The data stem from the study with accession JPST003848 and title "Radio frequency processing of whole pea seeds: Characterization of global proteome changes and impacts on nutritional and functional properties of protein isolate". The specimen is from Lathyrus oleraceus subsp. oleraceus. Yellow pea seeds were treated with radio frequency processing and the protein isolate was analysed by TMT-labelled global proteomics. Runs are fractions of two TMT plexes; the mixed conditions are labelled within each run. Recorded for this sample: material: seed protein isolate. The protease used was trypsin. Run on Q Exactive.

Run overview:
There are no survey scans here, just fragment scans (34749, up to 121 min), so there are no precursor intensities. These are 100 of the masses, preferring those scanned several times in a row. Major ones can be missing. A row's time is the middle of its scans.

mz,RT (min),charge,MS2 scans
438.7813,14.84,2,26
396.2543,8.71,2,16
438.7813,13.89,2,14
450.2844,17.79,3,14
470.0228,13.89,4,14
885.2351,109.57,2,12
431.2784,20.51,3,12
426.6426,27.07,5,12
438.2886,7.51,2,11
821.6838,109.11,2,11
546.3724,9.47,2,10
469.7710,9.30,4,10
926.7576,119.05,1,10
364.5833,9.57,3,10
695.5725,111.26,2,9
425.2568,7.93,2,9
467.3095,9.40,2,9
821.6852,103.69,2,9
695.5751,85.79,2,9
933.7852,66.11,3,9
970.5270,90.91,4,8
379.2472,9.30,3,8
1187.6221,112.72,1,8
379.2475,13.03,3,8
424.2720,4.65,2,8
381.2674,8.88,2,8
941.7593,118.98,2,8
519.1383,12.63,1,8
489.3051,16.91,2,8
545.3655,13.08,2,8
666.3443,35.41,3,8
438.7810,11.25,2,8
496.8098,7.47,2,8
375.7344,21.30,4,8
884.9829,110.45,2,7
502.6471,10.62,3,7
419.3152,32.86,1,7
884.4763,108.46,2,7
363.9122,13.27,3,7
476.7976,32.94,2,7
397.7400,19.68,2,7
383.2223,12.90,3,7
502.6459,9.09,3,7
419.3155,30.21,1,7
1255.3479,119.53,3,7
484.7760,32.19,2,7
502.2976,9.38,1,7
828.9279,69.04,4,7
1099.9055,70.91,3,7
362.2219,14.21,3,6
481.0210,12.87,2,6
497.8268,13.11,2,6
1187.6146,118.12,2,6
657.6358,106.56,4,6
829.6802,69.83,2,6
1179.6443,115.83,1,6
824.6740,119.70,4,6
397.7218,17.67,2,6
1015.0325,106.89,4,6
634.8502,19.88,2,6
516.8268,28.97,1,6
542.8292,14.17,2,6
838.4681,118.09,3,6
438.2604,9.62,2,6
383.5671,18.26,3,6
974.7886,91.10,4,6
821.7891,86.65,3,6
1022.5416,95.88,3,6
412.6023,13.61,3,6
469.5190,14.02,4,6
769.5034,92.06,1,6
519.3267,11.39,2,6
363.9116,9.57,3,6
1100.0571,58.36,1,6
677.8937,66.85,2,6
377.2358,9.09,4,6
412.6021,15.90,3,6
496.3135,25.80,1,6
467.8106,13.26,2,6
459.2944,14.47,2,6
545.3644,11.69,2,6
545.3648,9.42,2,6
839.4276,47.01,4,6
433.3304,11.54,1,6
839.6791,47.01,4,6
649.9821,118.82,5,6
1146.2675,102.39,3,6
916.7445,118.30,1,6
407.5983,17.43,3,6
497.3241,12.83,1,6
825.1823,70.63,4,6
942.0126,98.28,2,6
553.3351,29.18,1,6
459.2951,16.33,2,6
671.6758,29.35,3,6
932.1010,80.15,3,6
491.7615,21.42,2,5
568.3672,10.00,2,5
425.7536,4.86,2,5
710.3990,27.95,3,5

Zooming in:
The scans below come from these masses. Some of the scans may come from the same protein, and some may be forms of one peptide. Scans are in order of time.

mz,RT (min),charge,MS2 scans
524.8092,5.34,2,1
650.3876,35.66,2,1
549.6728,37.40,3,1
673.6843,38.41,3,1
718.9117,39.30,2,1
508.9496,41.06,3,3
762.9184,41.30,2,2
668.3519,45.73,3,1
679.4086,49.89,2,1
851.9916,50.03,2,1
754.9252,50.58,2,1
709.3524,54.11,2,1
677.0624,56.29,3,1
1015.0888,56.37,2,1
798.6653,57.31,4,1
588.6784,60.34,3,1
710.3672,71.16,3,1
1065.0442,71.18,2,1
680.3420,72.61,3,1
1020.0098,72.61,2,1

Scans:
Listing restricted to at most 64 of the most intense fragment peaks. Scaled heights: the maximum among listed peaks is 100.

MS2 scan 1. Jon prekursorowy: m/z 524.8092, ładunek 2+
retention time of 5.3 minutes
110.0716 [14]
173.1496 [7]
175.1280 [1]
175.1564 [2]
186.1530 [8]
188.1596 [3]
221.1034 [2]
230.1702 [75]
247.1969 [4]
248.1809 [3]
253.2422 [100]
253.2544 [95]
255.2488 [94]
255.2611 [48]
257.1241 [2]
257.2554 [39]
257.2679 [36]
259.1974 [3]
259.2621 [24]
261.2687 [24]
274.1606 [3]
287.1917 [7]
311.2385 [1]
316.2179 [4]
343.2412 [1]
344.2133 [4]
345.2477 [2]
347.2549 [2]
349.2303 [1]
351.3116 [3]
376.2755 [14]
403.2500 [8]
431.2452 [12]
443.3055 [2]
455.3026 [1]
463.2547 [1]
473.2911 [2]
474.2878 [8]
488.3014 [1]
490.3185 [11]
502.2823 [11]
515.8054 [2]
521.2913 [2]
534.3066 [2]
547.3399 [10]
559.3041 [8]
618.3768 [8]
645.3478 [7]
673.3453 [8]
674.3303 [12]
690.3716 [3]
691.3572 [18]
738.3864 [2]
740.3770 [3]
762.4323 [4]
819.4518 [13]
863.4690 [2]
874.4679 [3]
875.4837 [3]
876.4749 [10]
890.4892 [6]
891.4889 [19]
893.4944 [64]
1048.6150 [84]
Sequence: (tmt)-GGSAGNK(tmt)
Match confidence: 0.90
Source protein: 60S ribosomal protein L23A (KIW84_031938, A0A9D4W3X7)
Fragment ions:
mz,ion
376.2755,y1
490.3185,y2
547.3399,y3
618.3768,y4
762.4323,y6
287.1917,b1
344.2133,b2
431.2452,b3
502.2823,b4
559.3041,b5
673.3453,b6
473.2911,y2-NH3
259.1974,a1
316.2179,a2
403.2500,a3
474.2878,a4
645.3478,a6
515.8054,parent-H2O^2+
1048.6150,parent
230.1702,intact tag

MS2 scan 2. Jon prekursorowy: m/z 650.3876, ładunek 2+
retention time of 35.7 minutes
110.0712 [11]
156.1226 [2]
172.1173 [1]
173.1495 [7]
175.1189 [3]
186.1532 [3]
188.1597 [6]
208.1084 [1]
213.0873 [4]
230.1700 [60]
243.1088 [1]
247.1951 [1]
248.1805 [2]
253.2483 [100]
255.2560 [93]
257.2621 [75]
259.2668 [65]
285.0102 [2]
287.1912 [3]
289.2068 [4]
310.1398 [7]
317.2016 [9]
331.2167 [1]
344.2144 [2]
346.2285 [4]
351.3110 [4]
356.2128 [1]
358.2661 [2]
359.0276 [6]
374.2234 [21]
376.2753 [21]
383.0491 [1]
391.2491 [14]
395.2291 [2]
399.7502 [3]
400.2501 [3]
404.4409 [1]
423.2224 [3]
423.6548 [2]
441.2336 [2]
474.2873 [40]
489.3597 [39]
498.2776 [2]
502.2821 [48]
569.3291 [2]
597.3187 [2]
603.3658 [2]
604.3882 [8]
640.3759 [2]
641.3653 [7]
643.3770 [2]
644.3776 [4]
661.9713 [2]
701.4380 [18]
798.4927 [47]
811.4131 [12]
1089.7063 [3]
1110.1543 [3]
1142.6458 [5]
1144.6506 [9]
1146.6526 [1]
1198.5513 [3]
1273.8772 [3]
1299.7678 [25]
Sequence: (tmt)-SGQPPDLK(tmt)
Match confidence: 0.99
Source protein: Aminotransferase-like plant mobile domain-containing protein (KIW84_031529, A0A9D5B0Y3)
Fragment ions:
mz,ion
376.2753,y1
489.3597,y2
604.3882,y3
701.4380,y4
798.4927,y5
399.7502,y5^2+
317.2016,b1
374.2234,b2
502.2821,b3
811.4131,b6
358.2661,y1-H2O
356.2128,b2-H2O
289.2068,a1
346.2285,a2
474.2873,a3
1299.7678,parent
310.1398,internal PPD
423.2224,internal PPDL
230.1700,intact tag

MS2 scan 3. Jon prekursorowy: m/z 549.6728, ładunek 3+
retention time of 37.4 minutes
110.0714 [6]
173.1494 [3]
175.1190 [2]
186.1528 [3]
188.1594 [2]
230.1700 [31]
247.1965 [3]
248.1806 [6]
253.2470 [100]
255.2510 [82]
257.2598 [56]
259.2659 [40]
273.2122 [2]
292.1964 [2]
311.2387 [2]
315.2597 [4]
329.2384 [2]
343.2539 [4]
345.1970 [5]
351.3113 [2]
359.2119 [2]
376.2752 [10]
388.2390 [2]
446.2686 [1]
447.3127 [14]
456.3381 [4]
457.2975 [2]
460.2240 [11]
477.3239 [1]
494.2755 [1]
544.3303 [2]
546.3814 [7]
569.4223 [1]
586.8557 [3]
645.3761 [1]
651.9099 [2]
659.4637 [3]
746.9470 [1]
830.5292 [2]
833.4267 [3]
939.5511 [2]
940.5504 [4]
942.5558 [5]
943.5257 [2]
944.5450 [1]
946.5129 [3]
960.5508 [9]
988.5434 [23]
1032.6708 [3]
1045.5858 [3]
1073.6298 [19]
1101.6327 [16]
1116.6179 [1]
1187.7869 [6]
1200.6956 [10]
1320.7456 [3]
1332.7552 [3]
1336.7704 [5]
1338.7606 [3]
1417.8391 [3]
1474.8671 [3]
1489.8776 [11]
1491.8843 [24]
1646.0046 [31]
Sequence: (tmt)-DDK(tmt)GNLVAK(tmt)
Match confidence: 0.99
Source protein: Alpha-galactosidase (KIW84_033899, A0A9D4XZU2)
Fragment ions:
mz,ion
376.2752,y1
447.3127,y2
546.3814,y3
659.4637,y4
830.5292,y6
1187.7869,y7
651.9099,y8^2+
345.1970,b1
460.2240,b2
988.5434,b5
1101.6327,b6
1200.6956,b7
960.5508,a5
1073.6298,a6
230.1700,intact tag

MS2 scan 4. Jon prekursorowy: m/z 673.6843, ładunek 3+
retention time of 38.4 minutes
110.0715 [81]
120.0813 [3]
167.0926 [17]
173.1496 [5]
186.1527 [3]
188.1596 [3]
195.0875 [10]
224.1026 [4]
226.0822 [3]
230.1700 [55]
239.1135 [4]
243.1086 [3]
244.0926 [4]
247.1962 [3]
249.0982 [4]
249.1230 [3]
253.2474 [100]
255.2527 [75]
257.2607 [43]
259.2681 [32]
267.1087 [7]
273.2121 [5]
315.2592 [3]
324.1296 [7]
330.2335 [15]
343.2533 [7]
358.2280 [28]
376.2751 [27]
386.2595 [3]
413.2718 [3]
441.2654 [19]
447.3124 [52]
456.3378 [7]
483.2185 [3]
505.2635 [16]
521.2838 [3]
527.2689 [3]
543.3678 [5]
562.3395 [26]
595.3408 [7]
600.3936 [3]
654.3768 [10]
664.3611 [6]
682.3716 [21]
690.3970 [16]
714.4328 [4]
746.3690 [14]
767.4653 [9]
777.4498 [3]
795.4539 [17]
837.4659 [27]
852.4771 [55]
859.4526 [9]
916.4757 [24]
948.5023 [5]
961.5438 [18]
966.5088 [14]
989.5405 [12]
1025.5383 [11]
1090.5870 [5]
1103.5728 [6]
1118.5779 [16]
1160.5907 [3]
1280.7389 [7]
Sequence: (tmt)-QM(ox)PGSLGHEFQDAK(tmt)
Match confidence: 0.99
Source protein: Alpha-galactosidase (KIW84_033899, A0A9D4XZU2)
Fragment ions:
mz,ion
376.2751,y1
447.3124,y2
562.3395,y3
690.3970,y4
837.4659,y5
966.5088,y6
1103.5728,y7
1160.5907,y8
358.2280,b1
505.2635,b2
746.3690,b5
859.4526,b6
916.4757,b7
527.2689,b8^2+
948.5023,y6-H2O
441.2654,b2-CH4SO
595.3408,b4-CH4SO
682.3716,b5-CH4SO
795.4539,b6-CH4SO
852.4771,b7-CH4SO
989.5405,b8-CH4SO
1118.5779,b9-CH4SO
330.2335,a1
324.1296,internal GHE
110.0715,imm. H
120.0813,imm. F
230.1700,intact tag

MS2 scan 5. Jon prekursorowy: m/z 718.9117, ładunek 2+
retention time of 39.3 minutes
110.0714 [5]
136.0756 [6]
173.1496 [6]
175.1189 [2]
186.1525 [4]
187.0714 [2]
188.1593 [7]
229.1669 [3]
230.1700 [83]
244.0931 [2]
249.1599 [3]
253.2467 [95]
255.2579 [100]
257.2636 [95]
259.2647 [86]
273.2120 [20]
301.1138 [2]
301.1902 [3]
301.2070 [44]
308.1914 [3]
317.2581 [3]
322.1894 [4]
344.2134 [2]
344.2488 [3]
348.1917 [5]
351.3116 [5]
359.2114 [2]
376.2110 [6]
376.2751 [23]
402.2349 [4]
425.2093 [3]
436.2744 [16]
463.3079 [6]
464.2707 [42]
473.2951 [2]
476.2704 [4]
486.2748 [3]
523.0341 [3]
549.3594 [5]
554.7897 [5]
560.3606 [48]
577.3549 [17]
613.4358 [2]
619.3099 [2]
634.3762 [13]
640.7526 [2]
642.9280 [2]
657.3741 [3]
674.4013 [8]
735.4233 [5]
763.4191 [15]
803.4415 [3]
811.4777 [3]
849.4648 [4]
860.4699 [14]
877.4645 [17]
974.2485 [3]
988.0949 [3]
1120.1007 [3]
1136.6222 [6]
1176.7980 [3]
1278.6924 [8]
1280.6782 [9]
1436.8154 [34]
Sequence: (tmt)-AYLGENPSK(tmt)
Match confidence: 0.99
Source protein: Alpha-mannosidase (KIW84_033128, A0A9D4XW30)
Fragment ions:
mz,ion
376.2751,y1
463.3079,y2
560.3606,y3
674.4013,y4
803.4415,y5
860.4699,y6
1136.6222,y8
301.2070,b1
464.2707,b2
577.3549,b3
634.3762,b4
763.4191,b5
877.4645,b6
657.3741,y4-NH3
273.2120,a1
436.2744,a2
549.3594,a3
735.4233,a5
849.4648,a6
1436.8154,parent
301.1138,internal GEN
136.0756,imm. Y
230.1700,intact tag

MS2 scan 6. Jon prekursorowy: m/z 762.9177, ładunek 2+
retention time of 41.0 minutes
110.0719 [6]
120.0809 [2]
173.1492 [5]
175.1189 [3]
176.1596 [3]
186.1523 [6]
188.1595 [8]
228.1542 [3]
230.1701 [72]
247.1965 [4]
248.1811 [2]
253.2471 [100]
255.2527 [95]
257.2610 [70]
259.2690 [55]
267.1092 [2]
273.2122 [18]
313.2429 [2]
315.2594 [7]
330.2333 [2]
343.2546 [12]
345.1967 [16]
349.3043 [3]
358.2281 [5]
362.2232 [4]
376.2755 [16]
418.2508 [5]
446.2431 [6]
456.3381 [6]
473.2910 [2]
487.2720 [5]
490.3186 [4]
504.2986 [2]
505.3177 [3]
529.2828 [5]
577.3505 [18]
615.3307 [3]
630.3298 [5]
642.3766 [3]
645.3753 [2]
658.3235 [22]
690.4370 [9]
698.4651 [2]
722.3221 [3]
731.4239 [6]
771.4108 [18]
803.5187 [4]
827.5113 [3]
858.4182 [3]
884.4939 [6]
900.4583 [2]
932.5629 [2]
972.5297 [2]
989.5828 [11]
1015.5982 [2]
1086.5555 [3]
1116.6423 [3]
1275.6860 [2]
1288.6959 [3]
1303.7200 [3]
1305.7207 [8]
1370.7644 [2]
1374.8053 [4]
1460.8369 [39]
Sequence: (tmt)-DTM(ox)EIISNK(tmt)
Match confidence: 0.90
Source protein: Alpha-galactosidase (KIW84_033899, A0A9D4XZU2)
Fragment ions:
mz,ion
376.2755,y1
490.3186,y2
577.3505,y3
690.4370,y4
803.5187,y5
932.5629,y6
345.1967,b1
446.2431,b2
722.3221,b4
473.2910,y2-NH3
1015.5982,y7-CH4SO
1116.6423,y8-CH4SO
529.2828,b3-CH4SO
658.3235,b4-CH4SO
771.4108,b5-CH4SO
884.4939,b6-CH4SO
418.2508,a2
230.1701,intact tag

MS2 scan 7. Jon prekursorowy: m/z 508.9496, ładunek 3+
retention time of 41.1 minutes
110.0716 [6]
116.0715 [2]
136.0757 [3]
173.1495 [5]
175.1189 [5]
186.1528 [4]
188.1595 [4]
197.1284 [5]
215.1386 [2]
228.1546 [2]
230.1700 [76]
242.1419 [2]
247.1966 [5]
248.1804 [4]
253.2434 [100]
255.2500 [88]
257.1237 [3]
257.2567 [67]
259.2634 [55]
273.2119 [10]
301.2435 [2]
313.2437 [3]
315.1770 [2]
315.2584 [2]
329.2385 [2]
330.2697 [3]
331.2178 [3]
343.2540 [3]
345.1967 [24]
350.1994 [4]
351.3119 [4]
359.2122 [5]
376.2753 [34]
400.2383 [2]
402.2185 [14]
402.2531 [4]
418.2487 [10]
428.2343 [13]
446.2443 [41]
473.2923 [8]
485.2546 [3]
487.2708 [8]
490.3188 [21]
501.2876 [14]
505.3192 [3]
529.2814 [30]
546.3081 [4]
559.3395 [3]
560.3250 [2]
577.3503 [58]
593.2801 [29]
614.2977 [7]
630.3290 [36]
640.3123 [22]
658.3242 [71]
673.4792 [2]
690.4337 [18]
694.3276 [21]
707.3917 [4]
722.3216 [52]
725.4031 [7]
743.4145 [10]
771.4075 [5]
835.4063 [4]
Same neutral mass as scan 6, at another charge and at about the same time. Shared peaks include scan 6's b1, b2, b4, y1, y2, y3 and y4.
Sequence: (tmt)-DTM(ox)EIISNK(tmt)
Match confidence: 0.99
Source protein: Alpha-galactosidase (KIW84_033899, A0A9D4XZU2)
Fragment ions:
mz,ion
376.2753,y1
490.3188,y2
577.3503,y3
690.4337,y4
345.1967,b1
446.2443,b2
593.2801,b3
722.3216,b4
835.4063,b5
473.2923,y2-NH3
559.3395,y3-H2O
560.3250,y3-NH3
428.2343,b2-H2O
529.2814,b3-CH4SO
658.3242,b4-CH4SO
771.4075,b5-CH4SO
418.2487,a2
694.3276,a4
230.1700,intact tag

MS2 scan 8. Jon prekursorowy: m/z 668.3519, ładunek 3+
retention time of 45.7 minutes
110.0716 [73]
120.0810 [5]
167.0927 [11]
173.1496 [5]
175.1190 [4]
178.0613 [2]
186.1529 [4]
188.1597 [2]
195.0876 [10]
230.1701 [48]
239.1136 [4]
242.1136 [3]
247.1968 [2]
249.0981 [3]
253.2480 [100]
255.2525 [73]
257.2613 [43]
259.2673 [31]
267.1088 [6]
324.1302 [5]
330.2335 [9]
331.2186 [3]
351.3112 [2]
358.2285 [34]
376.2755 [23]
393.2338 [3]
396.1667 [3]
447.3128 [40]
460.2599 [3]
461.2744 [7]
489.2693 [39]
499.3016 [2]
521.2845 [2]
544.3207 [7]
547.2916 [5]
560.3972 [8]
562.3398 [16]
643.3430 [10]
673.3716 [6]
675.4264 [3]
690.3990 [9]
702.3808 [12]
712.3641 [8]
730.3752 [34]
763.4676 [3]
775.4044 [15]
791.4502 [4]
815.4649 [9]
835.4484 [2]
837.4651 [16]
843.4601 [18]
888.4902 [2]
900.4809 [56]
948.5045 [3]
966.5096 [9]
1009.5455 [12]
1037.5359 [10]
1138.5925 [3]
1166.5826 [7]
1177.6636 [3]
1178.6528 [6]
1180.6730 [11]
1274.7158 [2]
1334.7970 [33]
Against scan 4, this peptide measures about 16.00 Da lighter. The peaks in common include scan 4's b1, y1, y2, y3, y4, y5 and y6. Shifted by that mass: that scan's b2 to 489.2693, b5 to 730.3752, b6 to 843.4601, b7 to 900.4809.
Sequence: (tmt)-QMPGSLGHEFQDAK(tmt)
Match confidence: 0.99
Source protein: Alpha-galactosidase (KIW84_033899, A0A9D4XZU2)
Fragment ions:
mz,ion
376.2755,y1
447.3128,y2
562.3398,y3
690.3990,y4
837.4651,y5
966.5096,y6
358.2285,b1
489.2693,b2
643.3430,b4
730.3752,b5
843.4601,b6
900.4809,b7
1037.5359,b8
1166.5826,b9
673.3716,y4-NH3
948.5045,y6-H2O
712.3641,b5-H2O
330.2335,a1
461.2744,a2
702.3808,a5
815.4649,a6
1009.5455,a8
1138.5925,a9
167.0927,internal GH-CO
195.0876,internal GH
239.1136,internal HE-CO
242.1136,internal PGS
249.0981,internal HE-H2O
267.1088,internal HE
324.1302,internal GHE
110.0716,imm. H
120.0810,imm. F
230.1701,intact tag

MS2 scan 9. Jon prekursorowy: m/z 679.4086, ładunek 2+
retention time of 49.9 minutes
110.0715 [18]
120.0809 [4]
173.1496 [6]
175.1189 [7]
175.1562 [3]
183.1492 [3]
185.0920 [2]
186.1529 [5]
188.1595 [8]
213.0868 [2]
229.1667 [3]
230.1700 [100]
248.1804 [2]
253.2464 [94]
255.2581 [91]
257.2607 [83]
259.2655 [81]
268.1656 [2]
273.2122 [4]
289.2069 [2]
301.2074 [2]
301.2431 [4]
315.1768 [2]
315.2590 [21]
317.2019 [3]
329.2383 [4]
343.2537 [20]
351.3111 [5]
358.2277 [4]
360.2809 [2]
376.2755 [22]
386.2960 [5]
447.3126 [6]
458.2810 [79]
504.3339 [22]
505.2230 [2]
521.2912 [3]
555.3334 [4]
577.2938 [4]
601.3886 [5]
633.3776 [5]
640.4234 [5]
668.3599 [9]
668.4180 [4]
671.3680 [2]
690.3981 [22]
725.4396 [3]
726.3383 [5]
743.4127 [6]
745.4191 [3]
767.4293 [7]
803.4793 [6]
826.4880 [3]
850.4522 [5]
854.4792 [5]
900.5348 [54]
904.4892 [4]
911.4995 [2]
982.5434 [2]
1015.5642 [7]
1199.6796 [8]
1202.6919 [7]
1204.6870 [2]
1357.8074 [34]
Sequence: (tmt)-IDPLGEGAK(tmt)
Match confidence: 0.99
Source protein: Alpha-mannosidase (KIW84_033128, A0A9D4XW30)
Fragment ions:
mz,ion
376.2755,y1
447.3126,y2
504.3339,y3
633.3776,y4
690.3981,y5
803.4793,y6
900.5348,y7
1015.5642,y8
343.2537,b1
458.2810,b2
555.3334,b3
668.4180,b4
725.4396,b5
854.4792,b6
911.4995,b7
982.5434,b8
315.2590,a1
640.4234,a4
826.4880,a6
1357.8074,parent
268.1656,internal PLG
230.1700,intact tag

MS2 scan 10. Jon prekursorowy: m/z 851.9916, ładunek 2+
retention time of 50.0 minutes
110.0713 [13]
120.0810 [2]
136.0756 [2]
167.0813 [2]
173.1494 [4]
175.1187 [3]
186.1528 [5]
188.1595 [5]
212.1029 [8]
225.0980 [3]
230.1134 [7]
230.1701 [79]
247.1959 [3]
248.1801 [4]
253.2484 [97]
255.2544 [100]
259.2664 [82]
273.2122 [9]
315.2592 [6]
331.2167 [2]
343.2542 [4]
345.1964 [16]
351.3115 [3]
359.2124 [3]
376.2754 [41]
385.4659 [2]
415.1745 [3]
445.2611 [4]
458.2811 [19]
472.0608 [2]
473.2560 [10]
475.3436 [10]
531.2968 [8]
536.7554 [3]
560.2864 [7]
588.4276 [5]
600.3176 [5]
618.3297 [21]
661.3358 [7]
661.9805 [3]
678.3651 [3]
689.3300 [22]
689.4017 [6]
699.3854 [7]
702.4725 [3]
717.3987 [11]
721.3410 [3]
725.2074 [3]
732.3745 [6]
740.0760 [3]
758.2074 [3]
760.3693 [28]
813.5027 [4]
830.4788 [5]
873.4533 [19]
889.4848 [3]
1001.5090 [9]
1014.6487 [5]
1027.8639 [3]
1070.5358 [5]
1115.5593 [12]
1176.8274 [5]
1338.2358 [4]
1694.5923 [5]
Sequence: (tmt)-DQSEAIQNIVK(tmt)
Match confidence: 0.99
Source protein: Alpha-mannosidase (KIW84_033128, A0A9D4XW30)
Fragment ions:
mz,ion
376.2754,y1
475.3436,y2
588.4276,y3
702.4725,y4
1014.6487,y7
345.1964,b1
473.2560,b2
560.2864,b3
689.3300,b4
760.3693,b5
873.4533,b6
1001.5090,b7
1115.5593,b8
813.5027,y5-NH3
445.2611,a2
661.3358,a4
732.3745,a5
230.1701,intact tag

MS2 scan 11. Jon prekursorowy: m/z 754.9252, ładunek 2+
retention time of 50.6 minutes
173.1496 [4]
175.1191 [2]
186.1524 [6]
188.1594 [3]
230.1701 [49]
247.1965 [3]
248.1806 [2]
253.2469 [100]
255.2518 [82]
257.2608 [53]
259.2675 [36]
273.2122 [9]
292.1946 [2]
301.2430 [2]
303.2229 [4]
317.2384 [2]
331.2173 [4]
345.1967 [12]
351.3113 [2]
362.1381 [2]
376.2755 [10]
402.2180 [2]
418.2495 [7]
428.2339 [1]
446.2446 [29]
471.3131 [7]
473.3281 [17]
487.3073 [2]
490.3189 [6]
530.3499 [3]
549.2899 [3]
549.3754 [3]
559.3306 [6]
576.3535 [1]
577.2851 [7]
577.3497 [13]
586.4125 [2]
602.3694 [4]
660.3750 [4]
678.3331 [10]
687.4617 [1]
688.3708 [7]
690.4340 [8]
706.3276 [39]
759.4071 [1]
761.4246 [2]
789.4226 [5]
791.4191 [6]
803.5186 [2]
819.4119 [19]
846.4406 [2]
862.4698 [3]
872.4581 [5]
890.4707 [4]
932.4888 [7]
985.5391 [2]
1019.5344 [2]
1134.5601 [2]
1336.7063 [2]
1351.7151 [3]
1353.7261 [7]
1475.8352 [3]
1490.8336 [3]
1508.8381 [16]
Against scan 6, this peptide measures about 15.98 Da lighter. Shared peaks include that scan's b1, b2, y1, y2, y3, y4 and y5. Shifted by that mass: scan 6's b4 to 706.3276.
Sequence: (tmt)-DTMEIISNK(tmt)
Match confidence: 0.99
Source protein: Alpha-galactosidase (KIW84_033899, A0A9D4XZU2)
Fragment ions:
mz,ion
376.2755,y1
490.3189,y2
577.3497,y3
690.4340,y4
803.5186,y5
345.1967,b1
446.2446,b2
577.2851,b3
706.3276,b4
819.4119,b5
932.4888,b6
1019.5344,b7
428.2339,b2-H2O
418.2495,a2
549.2899,a3
678.3331,a4
791.4191,a5
1508.8381,parent
362.1381,internal TME
230.1701,intact tag

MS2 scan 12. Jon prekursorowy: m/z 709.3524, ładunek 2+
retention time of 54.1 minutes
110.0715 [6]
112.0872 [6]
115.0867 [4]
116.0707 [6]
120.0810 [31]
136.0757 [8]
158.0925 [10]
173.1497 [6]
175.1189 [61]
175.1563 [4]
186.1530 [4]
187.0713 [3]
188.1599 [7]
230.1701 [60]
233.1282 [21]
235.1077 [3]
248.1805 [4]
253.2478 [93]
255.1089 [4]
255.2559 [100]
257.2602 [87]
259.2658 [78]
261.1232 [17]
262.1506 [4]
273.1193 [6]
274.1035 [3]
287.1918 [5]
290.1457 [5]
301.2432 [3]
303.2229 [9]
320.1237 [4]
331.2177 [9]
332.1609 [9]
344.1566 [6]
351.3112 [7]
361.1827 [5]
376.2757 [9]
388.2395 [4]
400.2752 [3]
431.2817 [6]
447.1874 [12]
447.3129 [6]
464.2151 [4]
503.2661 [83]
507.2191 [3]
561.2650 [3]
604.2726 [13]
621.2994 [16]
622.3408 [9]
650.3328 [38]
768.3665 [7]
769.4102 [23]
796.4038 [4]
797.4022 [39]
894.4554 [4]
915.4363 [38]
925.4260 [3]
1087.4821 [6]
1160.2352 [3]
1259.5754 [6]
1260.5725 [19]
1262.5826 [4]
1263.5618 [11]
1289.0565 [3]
Sequence: (tmt)-TGDFFPYADR
Match confidence: 0.99
Source protein: Alpha-mannosidase (KIW84_033128, A0A9D4XW30)
Fragment ions:
mz,ion
175.1189,y1
290.1457,y2
361.1827,y3
621.2994,y5
768.3665,y6
915.4363,y7
1087.4821,y9
331.2177,b1
388.2395,b2
503.2661,b3
650.3328,b4
797.4022,b5
894.4554,b6
158.0925,y1-NH3
273.1193,y2-NH3
344.1566,y3-NH3
507.2191,y4-NH3
604.2726,y5-NH3
303.2229,a1
622.3408,a4
769.4102,a5
320.1237,internal GDF
332.1609,internal PYA
447.1874,internal PYAD
112.0872,imm. R-NH3
120.0810,imm. F
136.0757,imm. Y
230.1701,intact tag

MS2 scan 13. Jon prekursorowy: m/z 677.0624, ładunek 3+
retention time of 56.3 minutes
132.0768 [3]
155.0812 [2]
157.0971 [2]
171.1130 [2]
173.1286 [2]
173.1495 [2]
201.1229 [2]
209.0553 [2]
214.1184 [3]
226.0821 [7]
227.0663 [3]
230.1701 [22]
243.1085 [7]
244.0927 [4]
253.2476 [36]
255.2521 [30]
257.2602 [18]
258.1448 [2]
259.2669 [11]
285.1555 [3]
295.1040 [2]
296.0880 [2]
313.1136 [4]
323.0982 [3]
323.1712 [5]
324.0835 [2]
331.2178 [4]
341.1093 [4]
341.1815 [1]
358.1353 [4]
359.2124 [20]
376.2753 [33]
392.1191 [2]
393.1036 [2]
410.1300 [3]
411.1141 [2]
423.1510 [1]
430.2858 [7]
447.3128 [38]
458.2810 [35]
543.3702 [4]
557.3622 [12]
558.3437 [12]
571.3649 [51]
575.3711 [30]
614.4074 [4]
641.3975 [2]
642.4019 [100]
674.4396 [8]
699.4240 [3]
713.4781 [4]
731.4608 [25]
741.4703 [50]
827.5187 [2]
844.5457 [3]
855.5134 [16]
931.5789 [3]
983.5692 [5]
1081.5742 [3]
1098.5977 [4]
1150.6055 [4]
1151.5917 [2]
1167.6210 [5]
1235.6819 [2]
Sequence: (tmt)-EVIAVNQDSLGVQAK(tmt)
Match confidence: 0.99
Source protein: Alpha-galactosidase (KIW84_033899, A0A9D4XZU2)
Fragment ions:
mz,ion
376.2753,y1
447.3128,y2
575.3711,y3
674.4396,y4
731.4608,y5
844.5457,y6
931.5789,y7
359.2124,b1
458.2810,b2
571.3649,b3
642.4019,b4
741.4703,b5
855.5134,b6
983.5692,b7
1098.5977,b8
557.3622,y3-H2O
558.3437,y3-NH3
827.5187,y6-NH3
1081.5742,b8-NH3
1167.6210,b9-H2O
331.2178,a1
430.2858,a2
543.3702,a3
614.4074,a4
713.4781,a5
157.0971,internal GV
171.1130,internal AV
173.1286,internal SL-CO
201.1229,internal SL
214.1184,internal VN
243.1085,internal NQ
244.0927,internal QD
258.1448,internal SLG
285.1555,internal AVN
358.1353,internal NQD
230.1701,intact tag

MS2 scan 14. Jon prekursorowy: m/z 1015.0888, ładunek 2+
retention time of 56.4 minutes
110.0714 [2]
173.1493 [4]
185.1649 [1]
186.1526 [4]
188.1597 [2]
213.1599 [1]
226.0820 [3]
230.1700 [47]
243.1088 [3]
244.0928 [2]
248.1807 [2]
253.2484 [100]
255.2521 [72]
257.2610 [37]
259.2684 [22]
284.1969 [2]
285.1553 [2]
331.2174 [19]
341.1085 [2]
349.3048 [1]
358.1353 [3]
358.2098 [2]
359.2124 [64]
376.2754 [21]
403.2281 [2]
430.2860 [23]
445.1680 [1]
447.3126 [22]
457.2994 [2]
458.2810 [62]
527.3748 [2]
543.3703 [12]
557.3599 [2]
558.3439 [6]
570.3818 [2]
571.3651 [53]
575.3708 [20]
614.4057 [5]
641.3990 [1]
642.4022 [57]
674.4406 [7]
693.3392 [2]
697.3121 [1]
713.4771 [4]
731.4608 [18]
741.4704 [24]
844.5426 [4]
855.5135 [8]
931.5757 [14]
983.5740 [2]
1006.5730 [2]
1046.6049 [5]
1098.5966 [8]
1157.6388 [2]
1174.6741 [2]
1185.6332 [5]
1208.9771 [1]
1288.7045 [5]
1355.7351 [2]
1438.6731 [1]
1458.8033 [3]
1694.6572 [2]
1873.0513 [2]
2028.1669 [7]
Same neutral mass as scan 13, at another charge and at about the same time. Shared peaks include that scan's b8, y1, y2, y3, y4, y5, y6 and y7.
Sequence: (tmt)-EVIAVNQDSLGVQAK(tmt)
Match confidence: 0.99
Source protein: Alpha-galactosidase (KIW84_033899, A0A9D4XZU2)
Fragment ions:
mz,ion
376.2754,y1
447.3126,y2
575.3708,y3
674.4406,y4
731.4608,y5
844.5426,y6
931.5757,y7
1046.6049,y8
1288.7045,y10
1458.8033,y12
359.2124,b1
458.2810,b2
571.3651,b3
642.4022,b4
741.4704,b5
855.5135,b6
983.5740,b7
1098.5966,b8
1185.6332,b9
1355.7351,b11
557.3599,y3-H2O
558.3439,y3-NH3
1157.6388,y9-NH3
331.2174,a1
430.2860,a2
543.3703,a3
614.4057,a4
713.4771,a5
1006.5730,parent-NH3^2+
185.1649,internal VI-CO
213.1599,internal VI
243.1088,internal NQ
244.0928,internal QD
284.1969,internal VIA
285.1553,internal AVN
358.1353,internal NQD
445.1680,internal NQDS
230.1700,intact tag

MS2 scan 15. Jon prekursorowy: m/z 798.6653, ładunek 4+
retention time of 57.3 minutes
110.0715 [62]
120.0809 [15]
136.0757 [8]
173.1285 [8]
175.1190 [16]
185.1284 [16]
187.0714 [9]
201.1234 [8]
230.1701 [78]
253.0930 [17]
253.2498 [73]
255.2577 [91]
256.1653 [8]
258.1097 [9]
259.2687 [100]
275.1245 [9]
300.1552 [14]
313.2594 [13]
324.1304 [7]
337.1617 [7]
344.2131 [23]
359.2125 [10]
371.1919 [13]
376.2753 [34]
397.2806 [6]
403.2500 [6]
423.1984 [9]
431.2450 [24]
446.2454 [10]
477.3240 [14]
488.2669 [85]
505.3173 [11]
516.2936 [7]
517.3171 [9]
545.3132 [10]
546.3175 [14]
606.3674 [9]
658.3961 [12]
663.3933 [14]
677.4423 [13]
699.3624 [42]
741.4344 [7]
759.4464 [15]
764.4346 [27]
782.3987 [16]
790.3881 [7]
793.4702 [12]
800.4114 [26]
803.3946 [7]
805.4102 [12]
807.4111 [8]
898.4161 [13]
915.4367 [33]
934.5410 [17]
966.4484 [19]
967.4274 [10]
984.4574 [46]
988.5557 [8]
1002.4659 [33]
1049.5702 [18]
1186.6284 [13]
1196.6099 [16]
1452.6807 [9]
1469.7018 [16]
Sequence: (tmt)-NSGPNTDSLADALAIAQHHDAVTGTEK(tmt)
Match confidence: 0.99
Source protein: Alpha-mannosidase (KIW84_033128, A0A9D4XW30)
Fragment ions:
mz,ion
376.2753,y1
505.3173,y2
606.3674,y3
663.3933,y4
764.4346,y5
934.5410,y7
1049.5702,y8
1186.6284,y9
1196.6099,y21^2+
344.2131,b1
431.2450,b2
488.2669,b3
699.3624,b5
800.4114,b6
915.4367,b7
1002.4659,b8
782.3987,b6-H2O
898.4161,b7-NH3
984.4574,b8-H2O
403.2500,a2
173.1285,internal SL-CO
185.1284,internal LA
187.0714,internal AD
201.1234,internal SL
253.0930,internal HD
256.1653,internal ALA
258.1097,internal ADA
275.1245,internal HH
300.1552,internal LAD
324.1304,internal HDA
337.1617,internal AQH
371.1919,internal LADA
423.1984,internal HDAV
110.0715,imm. H
230.1701,intact tag

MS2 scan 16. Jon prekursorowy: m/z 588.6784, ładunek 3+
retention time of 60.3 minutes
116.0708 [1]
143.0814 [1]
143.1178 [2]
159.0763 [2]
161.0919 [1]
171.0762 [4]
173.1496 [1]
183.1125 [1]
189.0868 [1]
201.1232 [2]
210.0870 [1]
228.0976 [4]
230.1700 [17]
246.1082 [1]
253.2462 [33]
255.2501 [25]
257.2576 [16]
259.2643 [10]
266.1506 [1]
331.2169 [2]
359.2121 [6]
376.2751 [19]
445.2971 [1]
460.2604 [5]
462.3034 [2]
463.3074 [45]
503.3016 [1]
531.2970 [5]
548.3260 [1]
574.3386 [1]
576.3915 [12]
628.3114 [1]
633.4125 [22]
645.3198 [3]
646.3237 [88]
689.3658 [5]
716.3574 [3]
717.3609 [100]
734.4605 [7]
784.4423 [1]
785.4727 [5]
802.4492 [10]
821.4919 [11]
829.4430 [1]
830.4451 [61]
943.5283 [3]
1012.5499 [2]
Sequence: (tmt)-ETADALISTGLSK(tmt)
Match confidence: 0.99
Source protein: Alpha-galactosidase (KIW84_033899, A0A9D4XZU2)
Fragment ions:
mz,ion
376.2751,y1
463.3074,y2
576.3915,y3
633.4125,y4
734.4605,y5
821.4919,y6
359.2121,b1
460.2604,b2
531.2970,b3
646.3237,b4
717.3609,b5
830.4451,b6
943.5283,b7
445.2971,y2-H2O
628.3114,b4-H2O
1012.5499,b8-H2O
331.2169,a1
503.3016,a3
689.3658,a5
802.4492,a6
159.0763,internal TG
161.0919,internal ST-CO
171.0762,internal ST-H2O
183.1125,internal IS-H2O
189.0868,internal ST
201.1232,internal IS
228.0976,internal STG-H2O
246.1082,internal STG
230.1700,intact tag

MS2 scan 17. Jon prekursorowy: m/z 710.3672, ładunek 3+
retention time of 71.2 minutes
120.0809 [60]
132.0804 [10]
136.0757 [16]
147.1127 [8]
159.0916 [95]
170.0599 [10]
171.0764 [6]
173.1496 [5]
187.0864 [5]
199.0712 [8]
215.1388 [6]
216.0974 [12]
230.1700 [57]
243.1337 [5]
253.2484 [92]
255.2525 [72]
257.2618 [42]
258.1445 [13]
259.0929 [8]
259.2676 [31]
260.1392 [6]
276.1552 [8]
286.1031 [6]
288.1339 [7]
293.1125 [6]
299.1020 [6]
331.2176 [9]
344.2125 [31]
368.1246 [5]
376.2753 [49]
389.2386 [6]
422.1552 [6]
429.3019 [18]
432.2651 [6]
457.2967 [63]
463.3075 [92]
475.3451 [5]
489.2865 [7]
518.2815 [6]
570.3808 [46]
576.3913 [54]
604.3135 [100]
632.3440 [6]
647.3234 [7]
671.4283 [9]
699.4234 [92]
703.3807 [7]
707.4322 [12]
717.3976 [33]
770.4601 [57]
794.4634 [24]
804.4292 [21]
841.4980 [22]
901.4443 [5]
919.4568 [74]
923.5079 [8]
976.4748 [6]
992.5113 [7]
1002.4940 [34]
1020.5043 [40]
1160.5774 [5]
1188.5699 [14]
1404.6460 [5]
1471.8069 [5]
Sequence: (tmt)-TTGDISDTWESMISK(tmt)
Match confidence: 0.99
Source protein: Alpha-galactosidase (KIW84_033899, A0A9D4XZU2)
Fragment ions:
mz,ion
376.2753,y1
463.3075,y2
576.3913,y3
707.4322,y4
794.4634,y5
923.5079,y6
331.2176,b1
432.2651,b2
489.2865,b3
604.3135,b4
717.3976,b5
804.4292,b6
919.4568,b7
1020.5043,b8
901.4443,b7-H2O
1002.4940,b8-H2O
1188.5699,b9-H2O
1404.6460,b11-H2O
992.5113,a8
260.1392,internal TW-CO
288.1339,internal TW
159.0916,imm. W
230.1700,intact tag

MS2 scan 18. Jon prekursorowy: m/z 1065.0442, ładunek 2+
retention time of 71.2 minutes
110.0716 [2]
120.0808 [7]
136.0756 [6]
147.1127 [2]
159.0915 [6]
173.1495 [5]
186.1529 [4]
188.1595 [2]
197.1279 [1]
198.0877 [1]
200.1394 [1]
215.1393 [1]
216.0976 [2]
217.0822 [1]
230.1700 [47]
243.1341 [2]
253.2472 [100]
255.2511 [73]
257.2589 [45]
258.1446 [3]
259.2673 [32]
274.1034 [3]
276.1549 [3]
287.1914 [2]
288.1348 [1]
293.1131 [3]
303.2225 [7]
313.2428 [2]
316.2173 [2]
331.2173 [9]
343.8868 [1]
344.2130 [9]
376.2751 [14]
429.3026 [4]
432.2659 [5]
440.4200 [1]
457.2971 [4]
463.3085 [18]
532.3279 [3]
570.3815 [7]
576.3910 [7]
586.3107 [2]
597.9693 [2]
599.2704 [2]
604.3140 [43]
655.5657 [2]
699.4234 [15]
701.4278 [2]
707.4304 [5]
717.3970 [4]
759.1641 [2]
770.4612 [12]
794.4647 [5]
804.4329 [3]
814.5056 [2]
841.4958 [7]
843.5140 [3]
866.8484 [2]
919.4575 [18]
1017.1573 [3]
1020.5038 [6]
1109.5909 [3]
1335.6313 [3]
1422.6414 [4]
Same neutral mass as scan 17, in a different charge state and at about the same time. The peaks in common include that scan's b6, b7, b8, y1, y2, y3, y4 and y5.
Sequence: (tmt)-TTGDISDTWESMISK(tmt)
Match confidence: 0.99
Source protein: Alpha-galactosidase (KIW84_033899, A0A9D4XZU2)
Fragment ions:
mz,ion
376.2751,y1
463.3085,y2
576.3910,y3
707.4304,y4
794.4647,y5
1109.5909,y7
331.2173,b1
432.2659,b2
604.3140,b4
717.3970,b5
804.4329,b6
919.4575,b7
1020.5038,b8
1335.6313,b10
303.2225,a1
274.1034,internal TGD
159.0915,imm. W
230.1700,intact tag

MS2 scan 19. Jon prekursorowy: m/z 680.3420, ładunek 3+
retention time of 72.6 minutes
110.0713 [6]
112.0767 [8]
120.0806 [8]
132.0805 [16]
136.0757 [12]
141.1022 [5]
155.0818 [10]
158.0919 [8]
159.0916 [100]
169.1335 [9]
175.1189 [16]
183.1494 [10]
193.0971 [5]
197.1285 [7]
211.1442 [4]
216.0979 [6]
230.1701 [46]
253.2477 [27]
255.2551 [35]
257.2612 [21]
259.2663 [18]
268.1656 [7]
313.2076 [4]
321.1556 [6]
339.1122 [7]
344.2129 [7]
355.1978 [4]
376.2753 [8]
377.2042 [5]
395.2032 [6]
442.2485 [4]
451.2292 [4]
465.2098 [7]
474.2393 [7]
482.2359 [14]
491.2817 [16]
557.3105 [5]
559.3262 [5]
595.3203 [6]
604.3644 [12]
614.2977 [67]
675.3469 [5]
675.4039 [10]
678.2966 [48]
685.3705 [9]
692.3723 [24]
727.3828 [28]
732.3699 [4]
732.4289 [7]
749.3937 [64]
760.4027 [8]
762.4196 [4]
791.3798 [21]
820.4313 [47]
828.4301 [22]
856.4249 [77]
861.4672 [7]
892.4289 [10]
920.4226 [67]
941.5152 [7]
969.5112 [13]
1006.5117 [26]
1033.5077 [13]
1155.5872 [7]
Sequence: (tmt)-M(ox)EGDLEIWAGPLSGYR
Match confidence: 0.99
Source protein: Alpha-galactosidase (KIW84_033899, A0A9D4XZU2)
Fragment ions:
mz,ion
175.1189,y1
395.2032,y3
482.2359,y4
595.3203,y5
692.3723,y6
749.3937,y7
820.4313,y8
1006.5117,y9
377.2042,b1
678.2966,b4
791.3798,b5
920.4226,b6
1033.5077,b7
158.0919,y1-NH3
321.1556,y2-NH3
465.2098,y4-NH3
675.3469,y6-NH3
732.3699,y7-NH3
442.2485,b2-CH4SO
614.2977,b4-CH4SO
727.3828,b5-CH4SO
856.4249,b6-CH4SO
969.5112,b7-CH4SO
1155.5872,b8-CH4SO
892.4289,a6
155.0818,internal GP
183.1494,internal PL-CO
211.1442,internal PL
268.1656,internal GPL
355.1978,internal GPLS
136.0757,imm. Y
159.0916,imm. W
230.1701,intact tag

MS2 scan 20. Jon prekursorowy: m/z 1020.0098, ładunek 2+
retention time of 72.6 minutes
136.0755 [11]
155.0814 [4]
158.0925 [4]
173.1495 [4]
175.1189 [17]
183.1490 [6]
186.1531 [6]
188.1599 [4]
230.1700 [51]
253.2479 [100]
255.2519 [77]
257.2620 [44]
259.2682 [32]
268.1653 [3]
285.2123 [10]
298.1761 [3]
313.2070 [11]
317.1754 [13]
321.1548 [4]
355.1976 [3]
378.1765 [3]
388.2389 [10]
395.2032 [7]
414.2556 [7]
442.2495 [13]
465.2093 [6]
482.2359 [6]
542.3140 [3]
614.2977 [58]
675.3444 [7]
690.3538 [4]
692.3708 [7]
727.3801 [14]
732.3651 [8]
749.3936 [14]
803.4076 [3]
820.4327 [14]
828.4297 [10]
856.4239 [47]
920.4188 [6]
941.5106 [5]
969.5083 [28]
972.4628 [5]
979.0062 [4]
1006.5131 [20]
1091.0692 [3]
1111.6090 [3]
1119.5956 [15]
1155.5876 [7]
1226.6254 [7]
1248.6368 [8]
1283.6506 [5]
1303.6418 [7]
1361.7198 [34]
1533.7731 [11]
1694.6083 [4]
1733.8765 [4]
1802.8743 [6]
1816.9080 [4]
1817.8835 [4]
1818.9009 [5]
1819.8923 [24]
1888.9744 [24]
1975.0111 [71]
Same neutral mass as scan 19, at another charge and at about the same time. Recurring here: scan 19's b6, y1, y3, y4, y6, y7, y8 and y9.
Sequence: (tmt)-M(ox)EGDLEIWAGPLSGYR
Match confidence: 0.99
Source protein: Alpha-galactosidase (KIW84_033899, A0A9D4XZU2)
Fragment ions:
mz,ion
175.1189,y1
395.2032,y3
482.2359,y4
692.3708,y6
749.3936,y7
820.4327,y8
1006.5131,y9
1119.5956,y10
1248.6368,y11
1361.7198,y12
1533.7731,y14
920.4188,b6
158.0925,y1-NH3
321.1548,y2-NH3
378.1765,y3-NH3
465.2093,y4-NH3
675.3444,y6-NH3
732.3651,y7-NH3
803.4076,y8-NH3
442.2495,b2-CH4SO
614.2977,b4-CH4SO
727.3801,b5-CH4SO
856.4239,b6-CH4SO
969.5083,b7-CH4SO
1155.5876,b8-CH4SO
1226.6254,b9-CH4SO
1283.6506,b10-CH4SO
268.1653,internal GPL
298.1761,internal PLS
355.1976,internal GPLS
136.0755,imm. Y
230.1700,intact tag

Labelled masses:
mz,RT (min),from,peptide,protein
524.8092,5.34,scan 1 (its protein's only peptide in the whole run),(tmt)-GGSAGNK(tmt),60S ribosomal protein L23A (A0A9D4W3X7) (rests on one peptide)
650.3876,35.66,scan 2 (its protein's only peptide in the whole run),(tmt)-SGQPPDLK(tmt),Aminotransferase-like plant mobile domain-containing protein (A0A9D5B0Y3) (rests on one peptide)
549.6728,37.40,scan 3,(tmt)-DDK(tmt)GNLVAK(tmt),Alpha-galactosidase (A0A9D4XZU2)
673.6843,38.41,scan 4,(tmt)-QM(ox)PGSLGHEFQDAK(tmt),Alpha-galactosidase (A0A9D4XZU2)
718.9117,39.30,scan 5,(tmt)-AYLGENPSK(tmt),Alpha-mannosidase (A0A9D4XW30)
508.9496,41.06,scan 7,(tmt)-DTM(ox)EIISNK(tmt),Alpha-galactosidase (A0A9D4XZU2)
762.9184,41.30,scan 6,(tmt)-DTM(ox)EIISNK(tmt),Alpha-galactosidase (A0A9D4XZU2)
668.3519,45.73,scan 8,(tmt)-QMPGSLGHEFQDAK(tmt),Alpha-galactosidase (A0A9D4XZU2)
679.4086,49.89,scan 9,(tmt)-IDPLGEGAK(tmt),Alpha-mannosidase (A0A9D4XW30)
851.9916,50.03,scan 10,(tmt)-DQSEAIQNIVK(tmt),Alpha-mannosidase (A0A9D4XW30)
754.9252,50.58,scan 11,(tmt)-DTMEIISNK(tmt),Alpha-galactosidase (A0A9D4XZU2)
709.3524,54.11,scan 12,(tmt)-TGDFFPYADR,Alpha-mannosidase (A0A9D4XW30)
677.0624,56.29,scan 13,(tmt)-EVIAVNQDSLGVQAK(tmt),Alpha-galactosidase (A0A9D4XZU2)
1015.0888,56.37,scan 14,(tmt)-EVIAVNQDSLGVQAK(tmt),Alpha-galactosidase (A0A9D4XZU2)
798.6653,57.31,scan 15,(tmt)-NSGPNTDSLADALAIAQHHDAVTGTEK(tmt),Alpha-mannosidase (A0A9D4XW30)
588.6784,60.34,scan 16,(tmt)-ETADALISTGLSK(tmt),Alpha-galactosidase (A0A9D4XZU2)
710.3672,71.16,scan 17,(tmt)-TTGDISDTWESMISK(tmt),Alpha-galactosidase (A0A9D4XZU2)
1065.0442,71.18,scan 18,(tmt)-TTGDISDTWESMISK(tmt),Alpha-galactosidase (A0A9D4XZU2)
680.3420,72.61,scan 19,(tmt)-M(ox)EGDLEIWAGPLSGYR,Alpha-galactosidase (A0A9D4XZU2)
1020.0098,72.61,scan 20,(tmt)-M(ox)EGDLEIWAGPLSGYR,Alpha-galactosidase (A0A9D4XZU2)

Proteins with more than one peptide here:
- Scans 3, 4, 6, 7, 8, 11, 13, 14, 16, 17, 18, 19 and 20: 7 peptides of Alpha-galactosidase (KIW84_033899, A0A9D4XZU2). These scans cover residues 70-82, 100-108, 144-157, 222-236, 296-319 and 323-338 of its 405 residues.
- Scans 5, 9, 10, 12 and 15: 5 peptides of Alpha-mannosidase (KIW84_033128, A0A9D4XW30). These scans cover residues 104-114, 342-351, 391-417, 542-550 and 842-850 of its 1015 residues.